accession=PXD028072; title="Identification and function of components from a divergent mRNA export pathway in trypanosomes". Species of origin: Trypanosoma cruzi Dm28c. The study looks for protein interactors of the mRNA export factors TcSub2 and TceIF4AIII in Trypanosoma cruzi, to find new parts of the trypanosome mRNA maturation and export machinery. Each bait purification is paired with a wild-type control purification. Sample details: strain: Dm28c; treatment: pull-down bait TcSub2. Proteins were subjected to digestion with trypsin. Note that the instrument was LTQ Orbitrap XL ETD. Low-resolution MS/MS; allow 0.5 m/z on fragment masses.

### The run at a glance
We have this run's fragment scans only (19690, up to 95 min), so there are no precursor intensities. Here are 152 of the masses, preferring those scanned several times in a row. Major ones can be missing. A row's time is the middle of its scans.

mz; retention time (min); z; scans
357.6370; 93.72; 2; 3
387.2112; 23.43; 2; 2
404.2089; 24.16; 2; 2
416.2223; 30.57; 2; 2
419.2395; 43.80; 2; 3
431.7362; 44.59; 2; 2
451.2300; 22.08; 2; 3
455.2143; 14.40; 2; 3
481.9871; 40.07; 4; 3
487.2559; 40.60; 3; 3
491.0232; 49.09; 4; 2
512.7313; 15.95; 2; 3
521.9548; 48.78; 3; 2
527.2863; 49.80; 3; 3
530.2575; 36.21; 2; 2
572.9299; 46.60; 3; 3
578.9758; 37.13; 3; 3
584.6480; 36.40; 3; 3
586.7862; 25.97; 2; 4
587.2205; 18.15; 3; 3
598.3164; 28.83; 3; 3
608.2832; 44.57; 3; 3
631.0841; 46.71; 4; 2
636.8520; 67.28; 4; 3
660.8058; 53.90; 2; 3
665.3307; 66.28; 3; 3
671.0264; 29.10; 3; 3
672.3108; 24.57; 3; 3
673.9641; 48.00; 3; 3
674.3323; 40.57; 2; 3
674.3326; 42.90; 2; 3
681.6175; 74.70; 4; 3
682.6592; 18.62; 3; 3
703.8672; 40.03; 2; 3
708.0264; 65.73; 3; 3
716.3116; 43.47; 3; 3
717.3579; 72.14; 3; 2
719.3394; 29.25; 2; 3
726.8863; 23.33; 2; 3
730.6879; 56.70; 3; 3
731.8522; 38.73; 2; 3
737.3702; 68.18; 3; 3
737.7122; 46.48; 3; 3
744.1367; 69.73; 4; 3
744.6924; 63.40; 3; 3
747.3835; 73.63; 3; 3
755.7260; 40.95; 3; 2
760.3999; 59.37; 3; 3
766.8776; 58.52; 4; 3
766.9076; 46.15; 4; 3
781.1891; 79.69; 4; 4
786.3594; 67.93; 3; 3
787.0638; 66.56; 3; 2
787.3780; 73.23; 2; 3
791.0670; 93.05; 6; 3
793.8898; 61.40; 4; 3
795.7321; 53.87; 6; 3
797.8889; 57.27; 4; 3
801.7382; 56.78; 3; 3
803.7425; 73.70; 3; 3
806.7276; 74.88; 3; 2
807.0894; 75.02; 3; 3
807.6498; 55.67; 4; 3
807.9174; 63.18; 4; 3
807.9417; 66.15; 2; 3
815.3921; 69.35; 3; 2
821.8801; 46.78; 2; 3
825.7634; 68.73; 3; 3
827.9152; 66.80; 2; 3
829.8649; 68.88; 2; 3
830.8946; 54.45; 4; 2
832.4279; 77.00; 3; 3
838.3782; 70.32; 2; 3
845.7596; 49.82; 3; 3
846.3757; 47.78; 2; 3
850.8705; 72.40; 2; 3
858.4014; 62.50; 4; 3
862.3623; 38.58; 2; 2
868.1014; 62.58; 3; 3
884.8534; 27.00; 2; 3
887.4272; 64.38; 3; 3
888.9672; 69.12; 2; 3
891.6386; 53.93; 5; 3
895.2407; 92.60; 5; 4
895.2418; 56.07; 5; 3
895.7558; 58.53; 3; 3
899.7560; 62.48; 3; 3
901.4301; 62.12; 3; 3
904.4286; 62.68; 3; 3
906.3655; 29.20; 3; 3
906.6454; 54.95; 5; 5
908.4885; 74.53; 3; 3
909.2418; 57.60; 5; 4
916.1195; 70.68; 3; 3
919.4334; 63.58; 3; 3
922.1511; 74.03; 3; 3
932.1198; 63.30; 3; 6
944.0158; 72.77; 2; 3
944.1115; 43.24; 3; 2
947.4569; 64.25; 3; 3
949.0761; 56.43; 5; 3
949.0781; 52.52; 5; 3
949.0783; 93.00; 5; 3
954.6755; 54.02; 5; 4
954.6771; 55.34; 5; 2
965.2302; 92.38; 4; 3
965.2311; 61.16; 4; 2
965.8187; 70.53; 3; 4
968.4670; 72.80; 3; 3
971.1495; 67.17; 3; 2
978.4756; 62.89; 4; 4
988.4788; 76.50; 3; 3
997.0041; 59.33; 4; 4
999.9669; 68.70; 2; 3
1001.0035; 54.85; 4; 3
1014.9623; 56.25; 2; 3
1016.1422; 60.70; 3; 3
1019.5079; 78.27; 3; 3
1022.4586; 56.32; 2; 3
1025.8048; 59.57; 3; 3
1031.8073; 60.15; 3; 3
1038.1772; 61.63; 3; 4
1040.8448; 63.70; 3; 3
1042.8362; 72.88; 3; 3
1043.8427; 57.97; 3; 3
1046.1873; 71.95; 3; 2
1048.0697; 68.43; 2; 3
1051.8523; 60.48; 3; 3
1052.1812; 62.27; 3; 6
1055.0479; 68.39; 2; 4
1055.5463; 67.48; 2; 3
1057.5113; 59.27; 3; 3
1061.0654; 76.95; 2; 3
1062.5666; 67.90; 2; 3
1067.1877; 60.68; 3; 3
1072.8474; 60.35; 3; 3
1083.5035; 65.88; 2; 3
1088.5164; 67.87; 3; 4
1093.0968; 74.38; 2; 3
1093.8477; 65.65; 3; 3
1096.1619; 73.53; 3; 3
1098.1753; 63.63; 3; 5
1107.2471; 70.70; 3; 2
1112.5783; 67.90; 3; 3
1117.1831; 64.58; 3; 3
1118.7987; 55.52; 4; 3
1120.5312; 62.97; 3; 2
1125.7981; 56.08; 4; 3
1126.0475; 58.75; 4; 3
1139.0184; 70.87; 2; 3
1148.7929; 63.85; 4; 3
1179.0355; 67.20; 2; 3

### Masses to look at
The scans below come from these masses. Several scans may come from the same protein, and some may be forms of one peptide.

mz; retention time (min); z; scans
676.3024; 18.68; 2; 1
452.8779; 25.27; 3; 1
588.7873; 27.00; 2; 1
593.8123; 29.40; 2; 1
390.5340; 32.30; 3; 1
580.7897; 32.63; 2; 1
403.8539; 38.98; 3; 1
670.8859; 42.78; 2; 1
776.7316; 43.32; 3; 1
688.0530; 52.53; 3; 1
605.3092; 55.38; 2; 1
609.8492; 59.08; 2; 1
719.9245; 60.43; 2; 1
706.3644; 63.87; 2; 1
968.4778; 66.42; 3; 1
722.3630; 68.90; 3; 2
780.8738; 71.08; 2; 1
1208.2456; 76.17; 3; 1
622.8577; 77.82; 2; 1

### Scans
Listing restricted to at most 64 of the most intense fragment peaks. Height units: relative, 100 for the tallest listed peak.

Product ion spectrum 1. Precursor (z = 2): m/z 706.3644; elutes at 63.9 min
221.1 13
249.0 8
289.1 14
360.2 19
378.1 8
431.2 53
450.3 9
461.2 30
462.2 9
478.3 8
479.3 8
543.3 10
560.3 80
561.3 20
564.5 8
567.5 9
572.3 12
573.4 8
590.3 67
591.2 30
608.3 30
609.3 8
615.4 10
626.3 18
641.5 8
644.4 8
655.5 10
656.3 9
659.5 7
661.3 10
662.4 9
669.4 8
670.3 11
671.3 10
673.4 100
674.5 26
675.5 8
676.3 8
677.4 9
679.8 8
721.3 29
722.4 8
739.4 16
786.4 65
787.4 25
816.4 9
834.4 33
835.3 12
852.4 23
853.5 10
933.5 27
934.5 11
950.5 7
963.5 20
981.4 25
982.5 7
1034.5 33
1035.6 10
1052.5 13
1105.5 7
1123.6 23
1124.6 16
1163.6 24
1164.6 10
Identified fragments: [(289.1, "y2 +NR"), (431.2, "y4 +AA"), (560.3, "y5 +E"), (673.4, "y6 +L"), (786.4, "y7 +L"), (933.5, "y8 +F"), (1034.5, "y9 +T"), (1163.6, "y10 +E"), (249.0, "b2 +TF"), (378.1, "b3 +E"), (479.3, "b4 +T"), (626.3, "b5 +F"), (739.4, "b6 +L"), (852.4, "b7 +L"), (981.4, "b8 +E"), (1052.5, "b9 +A"), (1123.6, "b10 +A"), (543.3, "y5-NH3"), (461.2, "b4-H2O"), (608.3, "b5-H2O"), (721.3, "b6-H2O"), (834.4, "b7-H2O"), (963.5, "b8-H2O"), (1105.5, "b10-H2O"), (221.1, "a2"), (360.2, "y3 or b3-H2O"), (462.2, "b4-H2O 13C"), (561.3, "y5 13C"), (609.3, "b5-H2O 13C"), (674.5, "y6 13C"), (722.4, "b6-H2O 13C"), (787.4, "y7 13C"), (835.3, "b7-H2O 13C"), (853.5, "b7 13C"), (934.5, "y8 13C"), (982.5, "b8 13C"), (1035.6, "y9 13C"), (1124.6, "b10 13C"), (1164.6, "y10 13C")]
Sequences that fit:
- TFETFLLEAANR (0.99)
Protein: Uncharacterized protein (TCDM_07708, V5BE04)

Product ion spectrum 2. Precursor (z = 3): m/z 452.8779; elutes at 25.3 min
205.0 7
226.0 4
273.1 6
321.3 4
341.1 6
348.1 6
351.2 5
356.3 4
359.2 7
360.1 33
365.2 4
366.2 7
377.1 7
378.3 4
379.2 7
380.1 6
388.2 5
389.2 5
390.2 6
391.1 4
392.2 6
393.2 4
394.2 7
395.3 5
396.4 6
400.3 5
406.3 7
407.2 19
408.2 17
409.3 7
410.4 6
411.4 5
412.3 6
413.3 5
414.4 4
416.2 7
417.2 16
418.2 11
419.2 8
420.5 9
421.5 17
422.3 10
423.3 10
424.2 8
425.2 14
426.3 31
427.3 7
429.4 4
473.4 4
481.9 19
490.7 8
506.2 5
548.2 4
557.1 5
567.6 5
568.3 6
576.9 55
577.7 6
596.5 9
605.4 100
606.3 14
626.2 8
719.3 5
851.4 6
Identified fragments: [(626.2, "y5"), (851.4, "y7 +PQ"), (426.3, "y7(2+)"), (576.9, "y10(2+) +GDE"), (605.4, "y11(2+) +G"), (205.0, "b2 +FG"), (377.1, "b4 +GD"), (506.2, "b5 +E"), (417.2, "y7-H2O(2+)"), (481.9, "y8-H2O(2+)"), (596.5, "y11-H2O(2+)"), (359.2, "b4-H2O")]
Sequences that fit:
- FGGDEPQENHVK (0.99)
Protein: Protein kinase (TCDM_00860, V5BAT3)

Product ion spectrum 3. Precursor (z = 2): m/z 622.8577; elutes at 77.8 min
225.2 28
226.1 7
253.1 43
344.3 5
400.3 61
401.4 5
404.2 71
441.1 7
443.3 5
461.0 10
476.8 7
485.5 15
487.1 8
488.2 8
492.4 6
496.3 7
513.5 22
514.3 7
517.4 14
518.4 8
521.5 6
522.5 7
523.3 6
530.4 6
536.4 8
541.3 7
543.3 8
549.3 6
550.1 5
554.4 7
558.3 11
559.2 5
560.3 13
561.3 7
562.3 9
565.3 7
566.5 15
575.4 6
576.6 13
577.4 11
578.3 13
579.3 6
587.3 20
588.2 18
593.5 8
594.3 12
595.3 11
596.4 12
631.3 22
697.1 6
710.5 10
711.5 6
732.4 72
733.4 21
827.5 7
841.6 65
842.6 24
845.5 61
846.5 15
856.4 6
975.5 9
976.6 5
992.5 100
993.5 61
Identified fragments: [(404.2, "y3 +PC(+57.02)K"), (517.4, "y4 +L"), (631.3, "y5 +N"), (732.4, "y6 +T"), (845.5, "y7 +I"), (992.5, "y8 +F"), (253.1, "b2 +(+26.02)-LL"), (400.3, "b3 +F"), (513.5, "b4 +I"), (841.6, "b7 +TNL"), (827.5, "y7-H2O"), (975.5, "y8-NH3"), (596.4, "b5-H2O"), (225.2, "a2"), (401.4, "b3 13C"), (514.3, "b4 13C"), (733.4, "y6 13C"), (842.6, "b7 13C"), (846.5, "y7 13C"), (976.6, "y8-NH3 13C"), (993.5, "y8 13C")]
Sequences that fit:
- (+26.02)-LLFITNLPC(+57.02)K (0.80)
- other (0.20)
Protein: Protein kinase (TCDM_00860, V5BAT3), if the peptide is right

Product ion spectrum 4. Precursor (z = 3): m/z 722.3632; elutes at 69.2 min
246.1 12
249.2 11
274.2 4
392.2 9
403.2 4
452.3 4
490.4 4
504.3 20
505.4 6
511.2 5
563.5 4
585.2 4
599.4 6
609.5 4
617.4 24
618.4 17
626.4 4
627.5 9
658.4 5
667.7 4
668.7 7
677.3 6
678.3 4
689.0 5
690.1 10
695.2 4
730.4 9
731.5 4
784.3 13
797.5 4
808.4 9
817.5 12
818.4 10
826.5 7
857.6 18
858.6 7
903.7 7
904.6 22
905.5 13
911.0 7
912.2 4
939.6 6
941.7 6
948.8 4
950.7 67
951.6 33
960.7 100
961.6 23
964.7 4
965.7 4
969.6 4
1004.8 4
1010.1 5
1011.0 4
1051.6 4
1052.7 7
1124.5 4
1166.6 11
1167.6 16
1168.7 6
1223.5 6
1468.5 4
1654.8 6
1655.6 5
Identified fragments: nothing assigned
Sequences that fit: unidentified

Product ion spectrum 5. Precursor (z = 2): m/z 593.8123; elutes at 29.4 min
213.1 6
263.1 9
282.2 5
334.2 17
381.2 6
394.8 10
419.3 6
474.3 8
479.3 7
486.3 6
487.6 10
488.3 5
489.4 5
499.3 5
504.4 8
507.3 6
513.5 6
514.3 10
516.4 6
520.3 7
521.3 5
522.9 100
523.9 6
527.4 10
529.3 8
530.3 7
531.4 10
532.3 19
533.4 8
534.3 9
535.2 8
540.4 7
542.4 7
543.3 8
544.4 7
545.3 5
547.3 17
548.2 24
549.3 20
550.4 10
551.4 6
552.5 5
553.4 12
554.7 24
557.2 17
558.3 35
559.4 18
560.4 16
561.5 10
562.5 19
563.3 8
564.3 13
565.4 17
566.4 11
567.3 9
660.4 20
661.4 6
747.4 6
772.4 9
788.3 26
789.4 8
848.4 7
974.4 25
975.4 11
Identified fragments: [(532.3, "y5"), (660.4, "y6 +Q"), (394.8, "y7(2+) +Q"), (974.4, "y9 +SV"), (213.1, "b2 +VI"), (527.4, "b5 +SVQ"), (514.3, "y5-H2O"), (282.2, "b3-H2O"), (533.4, "y5 13C"), (661.4, "y6 13C"), (975.4, "y9 13C")]
Sequences that fit:
- VISVQQNDAGR (0.99)
Protein: C3H1-type domain-containing protein (TCDM_04471, V5B0W6)

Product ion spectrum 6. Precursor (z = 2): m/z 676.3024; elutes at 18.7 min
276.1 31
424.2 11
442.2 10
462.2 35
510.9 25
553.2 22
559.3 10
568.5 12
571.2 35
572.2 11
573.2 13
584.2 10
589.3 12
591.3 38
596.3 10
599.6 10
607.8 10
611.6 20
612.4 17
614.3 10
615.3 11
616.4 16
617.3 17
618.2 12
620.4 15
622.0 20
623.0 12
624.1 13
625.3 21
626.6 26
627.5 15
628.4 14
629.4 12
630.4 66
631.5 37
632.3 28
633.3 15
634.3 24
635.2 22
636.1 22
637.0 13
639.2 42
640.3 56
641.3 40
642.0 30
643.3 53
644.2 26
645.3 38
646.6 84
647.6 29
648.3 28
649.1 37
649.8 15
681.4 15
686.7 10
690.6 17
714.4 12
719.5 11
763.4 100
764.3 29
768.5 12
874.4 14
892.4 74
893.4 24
Identified fragments: [(276.1, "y2 +TR"), (462.2, "y4 +GE"), (591.3, "y5 +E"), (763.4, "y7 +TA"), (892.4, "y8 +E"), (510.9, "y9(2+) +K"), (568.5, "y10(2+) +D"), (589.3, "b5"), (442.2, "b4-H2O"), (571.2, "b5-H2O"), (764.3, "y7 13C"), (893.4, "y8 13C")]
Sequences that fit:
- ESDKETAEGETR (0.99)
Protein: Uncharacterized protein (TCDM_07708, V5BE04)

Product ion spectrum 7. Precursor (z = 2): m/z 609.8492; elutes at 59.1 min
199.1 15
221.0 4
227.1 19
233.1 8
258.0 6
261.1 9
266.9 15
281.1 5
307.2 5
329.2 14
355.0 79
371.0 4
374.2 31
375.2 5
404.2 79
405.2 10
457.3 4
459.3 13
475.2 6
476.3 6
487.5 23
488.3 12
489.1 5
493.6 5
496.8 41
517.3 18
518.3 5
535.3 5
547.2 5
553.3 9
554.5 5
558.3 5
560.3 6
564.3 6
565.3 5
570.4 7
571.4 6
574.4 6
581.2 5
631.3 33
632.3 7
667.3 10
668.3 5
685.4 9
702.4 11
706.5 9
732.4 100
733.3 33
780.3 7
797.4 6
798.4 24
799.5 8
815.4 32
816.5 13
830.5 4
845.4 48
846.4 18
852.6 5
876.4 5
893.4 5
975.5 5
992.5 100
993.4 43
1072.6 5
Identified fragments: [(307.2, "y2 +C(+57.02)K"), (404.2, "y3 +P"), (517.3, "y4 +L"), (631.3, "y5 +N"), (732.4, "y6 +T"), (845.4, "y7 +I"), (992.5, "y8 +F"), (496.8, "y8(2+)"), (553.3, "y9(2+) +L"), (227.1, "b2 +LL"), (374.2, "b3 +F"), (702.4, "b6 +ITN"), (815.4, "b7 +L"), (1072.6, "b9 +PC(+57.02)"), (975.5, "y8-NH3"), (570.4, "b5-H2O"), (685.4, "b6-NH3"), (797.4, "b7-H2O"), (798.4, "b7-NH3"), (199.1, "a2"), (459.3, "a4"), (560.3, "a5"), (375.2, "b3 13C"), (405.2, "y3 13C"), (518.3, "y4 13C"), (632.3, "y5 13C"), (733.3, "y6 13C"), (799.5, "b7-NH3 13C"), (816.5, "b7 13C"), (846.4, "y7 13C"), (993.4, "y8 13C")]
Sequences that fit:
- LLFITNLPC(+57.02)K (0.99)
Protein: Protein kinase (TCDM_00860, V5BAT3)

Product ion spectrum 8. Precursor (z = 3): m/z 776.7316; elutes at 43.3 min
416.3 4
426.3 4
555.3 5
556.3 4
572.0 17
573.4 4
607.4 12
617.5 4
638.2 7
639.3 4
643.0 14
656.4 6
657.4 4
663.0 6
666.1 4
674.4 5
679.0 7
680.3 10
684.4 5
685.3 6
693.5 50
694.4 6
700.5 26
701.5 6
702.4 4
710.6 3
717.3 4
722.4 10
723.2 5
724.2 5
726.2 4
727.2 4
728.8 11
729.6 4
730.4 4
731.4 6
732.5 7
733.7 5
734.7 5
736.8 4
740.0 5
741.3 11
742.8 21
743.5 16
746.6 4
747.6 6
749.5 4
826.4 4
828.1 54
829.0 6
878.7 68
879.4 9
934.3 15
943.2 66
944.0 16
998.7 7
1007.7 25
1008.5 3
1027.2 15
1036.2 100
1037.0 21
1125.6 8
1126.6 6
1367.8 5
Identified fragments: [(572.0, "y9(2+)"), (607.4, "y10(2+) +A"), (643.0, "y11(2+) +A"), (693.5, "y12(2+) +T"), (742.8, "y13(2+) +V"), (828.1, "y15(2+) +IG"), (878.7, "y16(2+) +T"), (1007.7, "y18(2+) +EE"), (1036.2, "y19(2+) +G"), (728.8, "y20(3+) +I"), (573.4, "b6"), (674.4, "b7 +T"), (1125.6, "y9-NH3"), (1027.2, "y19-H2O(2+)"), (826.4, "b9-H2O"), (741.3, "b16-H2O(2+) or b16-NH3(2+)"), (934.3, "y17-H2O(2+) or b19-H2O(2+)"), (943.2, "y17(2+) or b19(2+)"), (1126.6, "y9-NH3 13C")]
Sequences that fit:
- SGIGEETIGVTAAPQSEEQLRR (0.90)
Protein: Protein kinase (TCDM_00860, V5BAT3)

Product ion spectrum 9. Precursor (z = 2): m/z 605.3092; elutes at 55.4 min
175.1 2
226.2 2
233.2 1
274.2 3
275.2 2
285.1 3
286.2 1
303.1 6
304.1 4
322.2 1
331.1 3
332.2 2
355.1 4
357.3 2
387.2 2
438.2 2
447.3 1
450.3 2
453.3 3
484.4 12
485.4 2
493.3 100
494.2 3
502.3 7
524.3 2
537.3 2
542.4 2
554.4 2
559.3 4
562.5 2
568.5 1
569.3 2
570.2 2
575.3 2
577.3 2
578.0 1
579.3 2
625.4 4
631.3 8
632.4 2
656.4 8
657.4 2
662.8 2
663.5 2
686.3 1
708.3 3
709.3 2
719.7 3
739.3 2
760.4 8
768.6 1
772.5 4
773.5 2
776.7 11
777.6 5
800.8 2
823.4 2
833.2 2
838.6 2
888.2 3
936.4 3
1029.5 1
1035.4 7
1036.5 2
Identified fragments: [(274.2, "y2 +VR"), (387.2, "y3 +I"), (502.3, "y4 +D"), (631.3, "y5 +E"), (760.4, "y6 +E"), (493.3, "y8(2+) +PQ"), (708.3, "b6"), (823.4, "b7 +D"), (936.4, "b8 +I"), (1035.4, "b9 +V"), (484.4, "y8-H2O(2+)"), (632.4, "y5 13C"), (709.3, "b6 13C"), (1036.5, "b9 13C")]
Sequences that fit:
- (-17.03)-QLPQEEDIVR (0.99)
Protein: Uncharacterized protein (TCDM_07708, V5BE04)

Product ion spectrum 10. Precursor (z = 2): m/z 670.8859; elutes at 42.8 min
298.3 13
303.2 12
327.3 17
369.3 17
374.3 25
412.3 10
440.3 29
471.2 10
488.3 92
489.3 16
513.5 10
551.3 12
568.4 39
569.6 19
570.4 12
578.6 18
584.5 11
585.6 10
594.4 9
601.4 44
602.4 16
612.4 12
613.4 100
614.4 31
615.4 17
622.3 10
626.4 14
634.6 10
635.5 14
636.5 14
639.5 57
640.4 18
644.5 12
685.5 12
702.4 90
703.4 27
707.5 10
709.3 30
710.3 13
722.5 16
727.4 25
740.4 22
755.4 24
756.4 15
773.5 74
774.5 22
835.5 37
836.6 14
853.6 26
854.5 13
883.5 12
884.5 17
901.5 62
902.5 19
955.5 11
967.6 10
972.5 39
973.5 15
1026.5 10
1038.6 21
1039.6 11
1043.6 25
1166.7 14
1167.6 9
Identified fragments: [(303.2, "y2 +QR"), (374.3, "y3 +A"), (488.3, "y4 +N"), (601.4, "y5 +L"), (702.4, "y6 +T"), (773.5, "y7 +A"), (901.5, "y8 +Q"), (972.5, "y9 +A"), (1043.6, "y10 +A"), (635.5, "y12(2+) +LI"), (298.3, "b3 +ALI"), (369.3, "b4 +A"), (440.3, "b5 +A"), (568.4, "b6 +Q"), (639.5, "b7 +A"), (740.4, "b8 +T"), (853.6, "b9 +L"), (967.6, "b10 +N"), (1038.6, "b11 +A"), (1166.7, "b12 +Q"), (471.2, "y4-NH3"), (883.5, "y8-H2O"), (884.5, "y8-NH3"), (955.5, "y9-NH3"), (1026.5, "y10-NH3"), (722.5, "b8-H2O"), (835.5, "b9-H2O"), (412.3, "a5"), (489.3, "y4 13C"), (569.6, "b6 13C"), (602.4, "y5 13C"), (640.4, "b7 13C"), (703.4, "y6 13C"), (774.5, "y7 13C"), (836.6, "b9-H2O 13C"), (854.5, "b9 13C"), (902.5, "y8 13C"), (973.5, "y9 13C"), (1039.6, "b11 13C"), (1167.6, "b12 13C")]
Sequences that fit:
- ALIAAQATLNAQR (0.99)
Protein: Uncharacterized protein (TCDM_07708, V5BE04)

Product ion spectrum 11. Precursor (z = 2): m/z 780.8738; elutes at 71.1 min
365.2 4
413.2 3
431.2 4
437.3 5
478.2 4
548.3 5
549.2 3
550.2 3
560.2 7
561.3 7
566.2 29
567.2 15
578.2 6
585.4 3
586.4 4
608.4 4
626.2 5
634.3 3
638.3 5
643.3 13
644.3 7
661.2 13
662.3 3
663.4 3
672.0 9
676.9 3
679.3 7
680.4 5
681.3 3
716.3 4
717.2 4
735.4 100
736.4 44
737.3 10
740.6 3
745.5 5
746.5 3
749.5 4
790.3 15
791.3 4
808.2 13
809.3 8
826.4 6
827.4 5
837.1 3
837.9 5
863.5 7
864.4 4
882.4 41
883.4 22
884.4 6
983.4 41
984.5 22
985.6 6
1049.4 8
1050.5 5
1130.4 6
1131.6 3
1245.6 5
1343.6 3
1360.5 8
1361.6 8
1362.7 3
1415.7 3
Identified fragments: [(365.2, "y3 +FAK"), (478.2, "y4 +L"), (638.3, "y5 +C(+57.02)"), (735.4, "y6 +P"), (882.4, "y7 +F"), (983.4, "y8 +T"), (566.2, "y9(2+) +F"), (1245.6, "y10 +D"), (1360.5, "y11 +D"), (431.2, "b4"), (578.2, "b5 +F"), (679.3, "b6 +T"), (826.4, "b7 +F"), (672.0, "y11-H2O(2+)"), (413.2, "b4-H2O"), (560.2, "b5-H2O"), (661.2, "b6-H2O"), (808.2, "b7-H2O"), (662.3, "b6-H2O 13C"), (736.4, "y6 13C"), (809.3, "b7-H2O 13C"), (883.4, "y7 13C"), (984.5, "y8 13C"), (1361.6, "y11 13C")]
Sequences that fit:
- SIDDFTFPC(+57.02)LFAK (0.99)
Protein: propanoyl-CoA C-acyltransferase (TCDM_08701, V5ARP0)

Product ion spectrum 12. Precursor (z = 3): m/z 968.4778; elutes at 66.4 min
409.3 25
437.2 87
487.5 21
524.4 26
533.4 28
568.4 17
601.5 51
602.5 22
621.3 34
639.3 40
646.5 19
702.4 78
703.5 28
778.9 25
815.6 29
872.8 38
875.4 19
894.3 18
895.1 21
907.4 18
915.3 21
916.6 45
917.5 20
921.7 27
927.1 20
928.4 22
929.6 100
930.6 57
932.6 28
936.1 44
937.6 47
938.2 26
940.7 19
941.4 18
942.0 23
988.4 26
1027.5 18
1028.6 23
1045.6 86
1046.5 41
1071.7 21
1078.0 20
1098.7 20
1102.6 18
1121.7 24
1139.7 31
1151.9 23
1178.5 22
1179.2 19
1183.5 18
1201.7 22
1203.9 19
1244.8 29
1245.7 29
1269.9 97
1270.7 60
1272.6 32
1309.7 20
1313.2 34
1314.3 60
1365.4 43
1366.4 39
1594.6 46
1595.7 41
Identified fragments: [(487.5, "y4"), (601.5, "y5 +N"), (702.4, "y6 +T"), (815.6, "y7 +L"), (916.6, "y8 +T"), (1045.6, "y9 +E"), (1272.6, "y11 +NI"), (915.3, "y16(2+)"), (1309.7, "y24(2+)"), (875.4, "b10"), (988.4, "b11 +L"), (1244.8, "b25(2+)"), (1365.4, "b27(2+) +QL"), (1027.5, "y9-H2O"), (1028.6, "y9-NH3"), (1071.7, "y19-H2O(2+)"), (639.3, "b8-H2O"), (602.5, "y5 13C"), (703.5, "y6 13C"), (917.5, "y8 13C"), (1046.5, "y9 13C")]
Sequences that fit:
- GGGNATQASMLSNEELANIETLTNAQLR (0.90)
Protein: Proteasome regulatory ATPase subunit 2 (TCDM_02541, V5B5X6)

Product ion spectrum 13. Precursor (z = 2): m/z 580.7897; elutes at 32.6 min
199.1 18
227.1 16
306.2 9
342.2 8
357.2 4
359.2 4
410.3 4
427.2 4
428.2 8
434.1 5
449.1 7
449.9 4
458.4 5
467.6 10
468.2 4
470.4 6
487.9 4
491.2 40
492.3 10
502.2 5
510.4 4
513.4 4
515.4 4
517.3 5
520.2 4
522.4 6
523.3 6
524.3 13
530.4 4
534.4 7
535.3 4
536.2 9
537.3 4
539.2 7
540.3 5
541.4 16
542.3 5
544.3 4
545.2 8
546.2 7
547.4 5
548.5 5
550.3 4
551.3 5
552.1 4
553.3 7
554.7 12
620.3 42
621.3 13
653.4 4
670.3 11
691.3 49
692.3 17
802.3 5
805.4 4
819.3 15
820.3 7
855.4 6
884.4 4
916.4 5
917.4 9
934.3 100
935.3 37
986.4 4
Identified fragments: [(306.2, "y2 +MR"), (434.1, "y3 +Q"), (491.2, "y4 +G"), (620.3, "y5 +E"), (691.3, "y6 +A"), (819.3, "y7 +Q"), (934.3, "y8 +D"), (467.6, "y8(2+)"), (227.1, "b2 +II"), (342.2, "b3 +D"), (541.4, "b5 +QA"), (670.3, "b6 +E"), (855.4, "b8 +GQ"), (986.4, "b9 +M"), (802.3, "y7-NH3"), (916.4, "y8-H2O"), (917.4, "y8-NH3"), (199.1, "a2"), (524.3, "y9(2+) or b5-NH3"), (492.3, "y4 13C"), (542.3, "b5 13C"), (621.3, "y5 13C"), (692.3, "y6 13C"), (820.3, "y7 13C"), (935.3, "y8 13C")]
Sequences that fit:
- IIDQAEGQMR (0.99)
Protein: Protein kinase (TCDM_00860, V5BAT3)

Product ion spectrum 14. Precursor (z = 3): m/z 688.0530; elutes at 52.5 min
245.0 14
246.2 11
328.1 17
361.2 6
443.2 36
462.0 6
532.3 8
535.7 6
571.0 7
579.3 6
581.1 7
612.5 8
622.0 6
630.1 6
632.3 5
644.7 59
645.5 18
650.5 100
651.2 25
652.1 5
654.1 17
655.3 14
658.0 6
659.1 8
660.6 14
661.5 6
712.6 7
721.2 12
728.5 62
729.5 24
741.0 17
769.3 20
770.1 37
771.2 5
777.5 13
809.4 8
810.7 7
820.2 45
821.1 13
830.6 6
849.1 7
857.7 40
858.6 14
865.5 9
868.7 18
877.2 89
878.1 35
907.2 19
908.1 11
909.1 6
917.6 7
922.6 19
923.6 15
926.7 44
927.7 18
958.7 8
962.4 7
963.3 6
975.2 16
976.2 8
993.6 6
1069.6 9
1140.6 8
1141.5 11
Identified fragments: [(532.3, "y6"), (728.5, "y8 +PV"), (865.5, "y9 +H"), (1069.6, "y11 +FG"), (712.6, "y15(2+)"), (741.0, "y16(2+) +G"), (769.3, "y17(2+) +G"), (820.2, "y18(2+) +T"), (877.2, "y19(2+) +N"), (926.7, "y20(2+) +V"), (975.2, "y21(2+) +P"), (650.5, "y21(3+)"), (809.4, "b9"), (993.6, "b11 +LA"), (958.7, "b21(2+)"), (917.6, "y20-H2O(2+)"), (922.6, "y10 or b10"), (729.5, "y8 13C")]
Sequences that fit:
- IPVNTGGGLLAFGHPVGATGVK (0.99)
Protein: propanoyl-CoA C-acyltransferase (TCDM_08701, V5ARP0)

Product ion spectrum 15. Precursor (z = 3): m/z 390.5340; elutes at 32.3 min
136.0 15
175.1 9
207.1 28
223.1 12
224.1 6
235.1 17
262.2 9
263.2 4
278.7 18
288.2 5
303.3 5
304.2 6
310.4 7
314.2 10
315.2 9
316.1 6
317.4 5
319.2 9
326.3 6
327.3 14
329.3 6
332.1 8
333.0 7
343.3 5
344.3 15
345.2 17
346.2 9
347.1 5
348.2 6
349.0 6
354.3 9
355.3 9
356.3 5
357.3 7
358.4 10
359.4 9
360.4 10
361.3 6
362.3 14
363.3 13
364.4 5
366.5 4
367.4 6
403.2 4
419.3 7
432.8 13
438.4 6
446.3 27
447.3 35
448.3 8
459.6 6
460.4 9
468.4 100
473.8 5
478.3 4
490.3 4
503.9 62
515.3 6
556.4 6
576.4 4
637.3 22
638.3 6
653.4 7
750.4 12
Identified fragments: [(175.1, "y1 +R"), (419.3, "y3 +MI"), (556.4, "y4 +H"), (278.7, "y4(2+)"), (653.4, "y5 +P"), (327.3, "y5(2+)"), (750.4, "y6 +P"), (468.4, "y8(2+) +AN"), (503.9, "y9(2+) +A"), (235.1, "b2 +YA"), (207.1, "a2"), (432.8, "y7(2+) or b8-H2O(2+)"), (136.0, "imm Y")]
Sequences that fit:
- YAANPPHMIR (0.99)
Protein: Protein kinase (TCDM_00860, V5BAT3)

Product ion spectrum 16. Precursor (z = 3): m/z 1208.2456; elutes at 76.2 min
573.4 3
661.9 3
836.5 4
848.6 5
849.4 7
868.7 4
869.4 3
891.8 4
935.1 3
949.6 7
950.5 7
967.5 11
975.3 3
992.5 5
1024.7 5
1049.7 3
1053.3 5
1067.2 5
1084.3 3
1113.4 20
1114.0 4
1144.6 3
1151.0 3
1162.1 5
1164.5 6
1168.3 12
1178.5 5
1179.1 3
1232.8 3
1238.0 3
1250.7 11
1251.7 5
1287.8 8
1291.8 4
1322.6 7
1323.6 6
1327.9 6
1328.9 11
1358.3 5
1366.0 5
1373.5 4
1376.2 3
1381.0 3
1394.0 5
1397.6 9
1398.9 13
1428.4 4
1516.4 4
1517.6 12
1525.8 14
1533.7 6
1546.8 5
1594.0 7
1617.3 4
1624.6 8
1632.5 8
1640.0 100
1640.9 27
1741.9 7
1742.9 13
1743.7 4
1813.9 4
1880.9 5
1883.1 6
Identified fragments: [(849.4, "y7"), (1049.7, "y9 +VT"), (1742.9, "y14"), (1113.4, "y19(2+)"), (1328.9, "y23(2+)"), (967.5, "b10"), (1250.7, "b13 +PSV"), (1397.6, "b14 +F"), (1880.9, "b19"), (1287.8, "b24(2+)"), (1640.0, "b30(2+)"), (1376.2, "y24-H2O(2+)"), (836.5, "b9-H2O"), (949.6, "b10-H2O"), (1525.8, "b28(2+) or y27(2+)"), (1251.7, "b13 13C")]
Sequences that fit:
- GGIFPTPPSLPSVFPESAVC(+57.02)C(+57.02)VNC(+57.02)VTFEN(+0.98)LPTK (0.70)
- GGIFPTPPSLPSVFPESAVC(+57.02)C(+57.02)VN(+0.98)C(+57.02)VTFENLPTK (0.10)
- other (0.20)
Protein: Protein kinase (TCDM_00860, V5BAT3), if the peptide is right

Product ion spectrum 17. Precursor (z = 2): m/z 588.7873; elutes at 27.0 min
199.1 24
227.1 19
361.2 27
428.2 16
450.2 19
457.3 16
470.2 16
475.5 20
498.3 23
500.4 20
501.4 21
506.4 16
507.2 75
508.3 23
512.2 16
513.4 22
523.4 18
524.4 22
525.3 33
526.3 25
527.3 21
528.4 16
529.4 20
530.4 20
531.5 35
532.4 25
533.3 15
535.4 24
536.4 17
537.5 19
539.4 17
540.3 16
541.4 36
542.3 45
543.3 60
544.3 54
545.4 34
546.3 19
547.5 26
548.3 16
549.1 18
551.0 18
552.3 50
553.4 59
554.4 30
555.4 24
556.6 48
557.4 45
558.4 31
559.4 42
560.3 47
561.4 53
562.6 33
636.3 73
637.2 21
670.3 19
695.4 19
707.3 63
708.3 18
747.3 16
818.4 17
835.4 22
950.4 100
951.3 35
Against scan 13, the neutral mass is about 16.00 Da heavier. Shared peaks include scan 13's b2, b5 and b6. Shifted by that mass: scan 13's y3 to 450.2, y4 to 507.2, y5 to 636.3, y6 to 707.3, y7 to 835.4.
Identified fragments: [(450.2, "y3 +QM(+15.99)R"), (507.2, "y4 +G"), (636.3, "y5 +E"), (707.3, "y6 +A"), (835.4, "y7 +Q"), (950.4, "y8 +D"), (227.1, "b2 +II"), (470.2, "b4 +DQ"), (541.4, "b5 +A"), (670.3, "b6 +E"), (818.4, "y7-NH3"), (199.1, "a2"), (508.3, "y4 13C"), (637.2, "y5 13C"), (708.3, "y6 13C"), (951.3, "y8 13C")]
Sequences that fit:
- IIDQAEGQM(+15.99)R (0.99)
Protein: Protein kinase (TCDM_00860, V5BAT3)

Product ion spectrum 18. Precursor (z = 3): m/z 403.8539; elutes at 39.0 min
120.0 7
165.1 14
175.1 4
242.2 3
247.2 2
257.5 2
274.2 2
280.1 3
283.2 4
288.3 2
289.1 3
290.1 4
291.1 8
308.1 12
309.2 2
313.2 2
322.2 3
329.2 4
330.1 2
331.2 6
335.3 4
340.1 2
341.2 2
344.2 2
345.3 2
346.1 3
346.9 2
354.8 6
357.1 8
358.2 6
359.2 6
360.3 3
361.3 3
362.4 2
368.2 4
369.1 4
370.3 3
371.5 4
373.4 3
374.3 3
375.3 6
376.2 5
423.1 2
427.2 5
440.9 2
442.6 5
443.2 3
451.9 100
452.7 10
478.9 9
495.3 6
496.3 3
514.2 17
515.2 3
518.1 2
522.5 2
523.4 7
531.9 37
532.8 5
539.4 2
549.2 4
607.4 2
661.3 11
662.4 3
Identified fragments: [(175.1, "y1 +R"), (427.2, "y3 +HD"), (514.2, "y4 +S"), (661.3, "y5 +F"), (451.9, "y8(2+) +GAL"), (531.9, "y9(2+) +C(+57.02)"), (308.1, "b2 +FC(+57.02)"), (549.2, "b5 +GAL"), (280.1, "a2"), (515.2, "y4 13C"), (662.4, "y5 13C")]
Sequences that fit:
- FC(+57.02)GALFSHDR (0.99)
Protein: Protein kinase (TCDM_00860, V5BAT3)

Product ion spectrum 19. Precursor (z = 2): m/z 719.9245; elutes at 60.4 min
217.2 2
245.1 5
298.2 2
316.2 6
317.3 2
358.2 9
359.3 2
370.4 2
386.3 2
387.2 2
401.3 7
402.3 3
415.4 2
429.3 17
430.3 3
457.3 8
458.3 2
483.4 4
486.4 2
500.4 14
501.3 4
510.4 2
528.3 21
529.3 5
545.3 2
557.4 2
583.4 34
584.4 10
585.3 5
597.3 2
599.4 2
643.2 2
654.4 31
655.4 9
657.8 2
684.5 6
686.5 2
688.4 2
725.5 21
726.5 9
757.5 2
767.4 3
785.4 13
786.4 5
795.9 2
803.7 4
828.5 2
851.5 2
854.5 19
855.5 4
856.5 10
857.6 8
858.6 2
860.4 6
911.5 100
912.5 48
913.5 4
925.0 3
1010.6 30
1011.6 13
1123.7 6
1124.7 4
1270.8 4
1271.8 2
Identified fragments: [(387.2, "y3 +LVR"), (486.4, "y4 +V"), (583.4, "y5 +P"), (654.4, "y6 +A"), (725.5, "y7 +A"), (854.5, "y8 +E"), (911.5, "y9 +G"), (1010.6, "y10 +V"), (1123.7, "y11 +L"), (1270.8, "y12 +F"), (684.5, "y13(2+) +P"), (316.2, "b3 +APF"), (429.3, "b4 +L"), (528.3, "b5 +V"), (585.3, "b6 +G"), (785.4, "b8 +EA"), (856.5, "b9 +A"), (298.2, "b3-H2O"), (767.4, "b8-H2O"), (401.3, "a4"), (500.4, "a5"), (686.5, "a7"), (430.3, "b4 13C"), (529.3, "b5 13C"), (584.4, "y5 13C"), (655.4, "y6 13C"), (726.5, "y7 13C"), (786.4, "b8 13C"), (855.5, "y8 13C"), (912.5, "y9 13C"), (1011.6, "y10 13C"), (1124.7, "y11 13C"), (1271.8, "y12 13C")]
Sequences that fit:
- APFLVGEAAPVLVR (0.99)
Protein: Uncharacterized protein (TCDM_07708, V5BE04)

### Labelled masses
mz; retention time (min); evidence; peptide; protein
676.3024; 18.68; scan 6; ESDKETAEGETR; Uncharacterized protein (V5BE04)
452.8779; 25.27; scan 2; FGGDEPQENHVK; Protein kinase (V5BAT3)
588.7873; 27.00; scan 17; IIDQAEGQM(+15.99)R; Protein kinase (V5BAT3)
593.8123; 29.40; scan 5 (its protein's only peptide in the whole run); VISVQQNDAGR; C3H1-type domain-containing protein (V5B0W6) (rests on one peptide)
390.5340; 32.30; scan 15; YAANPPHMIR; Protein kinase (V5BAT3)
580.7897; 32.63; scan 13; IIDQAEGQMR; Protein kinase (V5BAT3)
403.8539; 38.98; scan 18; FC(+57.02)GALFSHDR; Protein kinase (V5BAT3)
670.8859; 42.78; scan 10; ALIAAQATLNAQR; Uncharacterized protein (V5BE04)
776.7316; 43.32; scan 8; SGIGEETIGVTAAPQSEEQLRR; Protein kinase (V5BAT3)
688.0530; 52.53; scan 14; IPVNTGGGLLAFGHPVGATGVK; propanoyl-CoA C-acyltransferase (V5ARP0)
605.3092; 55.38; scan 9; (-17.03)-QLPQEEDIVR; Uncharacterized protein (V5BE04)
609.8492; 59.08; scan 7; LLFITNLPC(+57.02)K; Protein kinase (V5BAT3)
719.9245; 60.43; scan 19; APFLVGEAAPVLVR; Uncharacterized protein (V5BE04)
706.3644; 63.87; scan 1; TFETFLLEAANR; Uncharacterized protein (V5BE04)
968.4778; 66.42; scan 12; GGGNATQASMLSNEELANIETLTNAQLR; Proteasome regulatory ATPase subunit 2 (V5B5X6)
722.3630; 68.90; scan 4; not assigned; -
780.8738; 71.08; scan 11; SIDDFTFPC(+57.02)LFAK; propanoyl-CoA C-acyltransferase (V5ARP0)
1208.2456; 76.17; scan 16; GGIFPTPPSLPSVFPESAVC(+57.02)C(+57.02)VNC(+57.02)VTFEN(+0.98)LPTK (uncertain); Protein kinase (V5BAT3), if the peptide is right
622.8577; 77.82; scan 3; (+26.02)-LLFITNLPC(+57.02)K (uncertain); Protein kinase (V5BAT3), if the peptide is right

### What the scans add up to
- Scans 1, 6, 9, 10 and 19: 5 peptides of Uncharacterized protein (TCDM_07708, V5BE04). These scans cover residues 30-55, 63-84 and 181-193 of its 226 residues.
- Scans 2, 7, 8, 13, 15, 17 and 18: 6 peptides of Protein kinase (TCDM_00860, V5BAT3). These scans cover residues 191-202, 343-352, 378-399, 413-422, 455-464 and 518-527 of its 535 residues. Scans 3 and 16 may belong here too.
- Scans 11 and 14: 2 peptides of propanoyl-CoA C-acyltransferase (TCDM_08701, V5ARP0). These scans cover residues 172-184 and 371-392 of its 437 residues.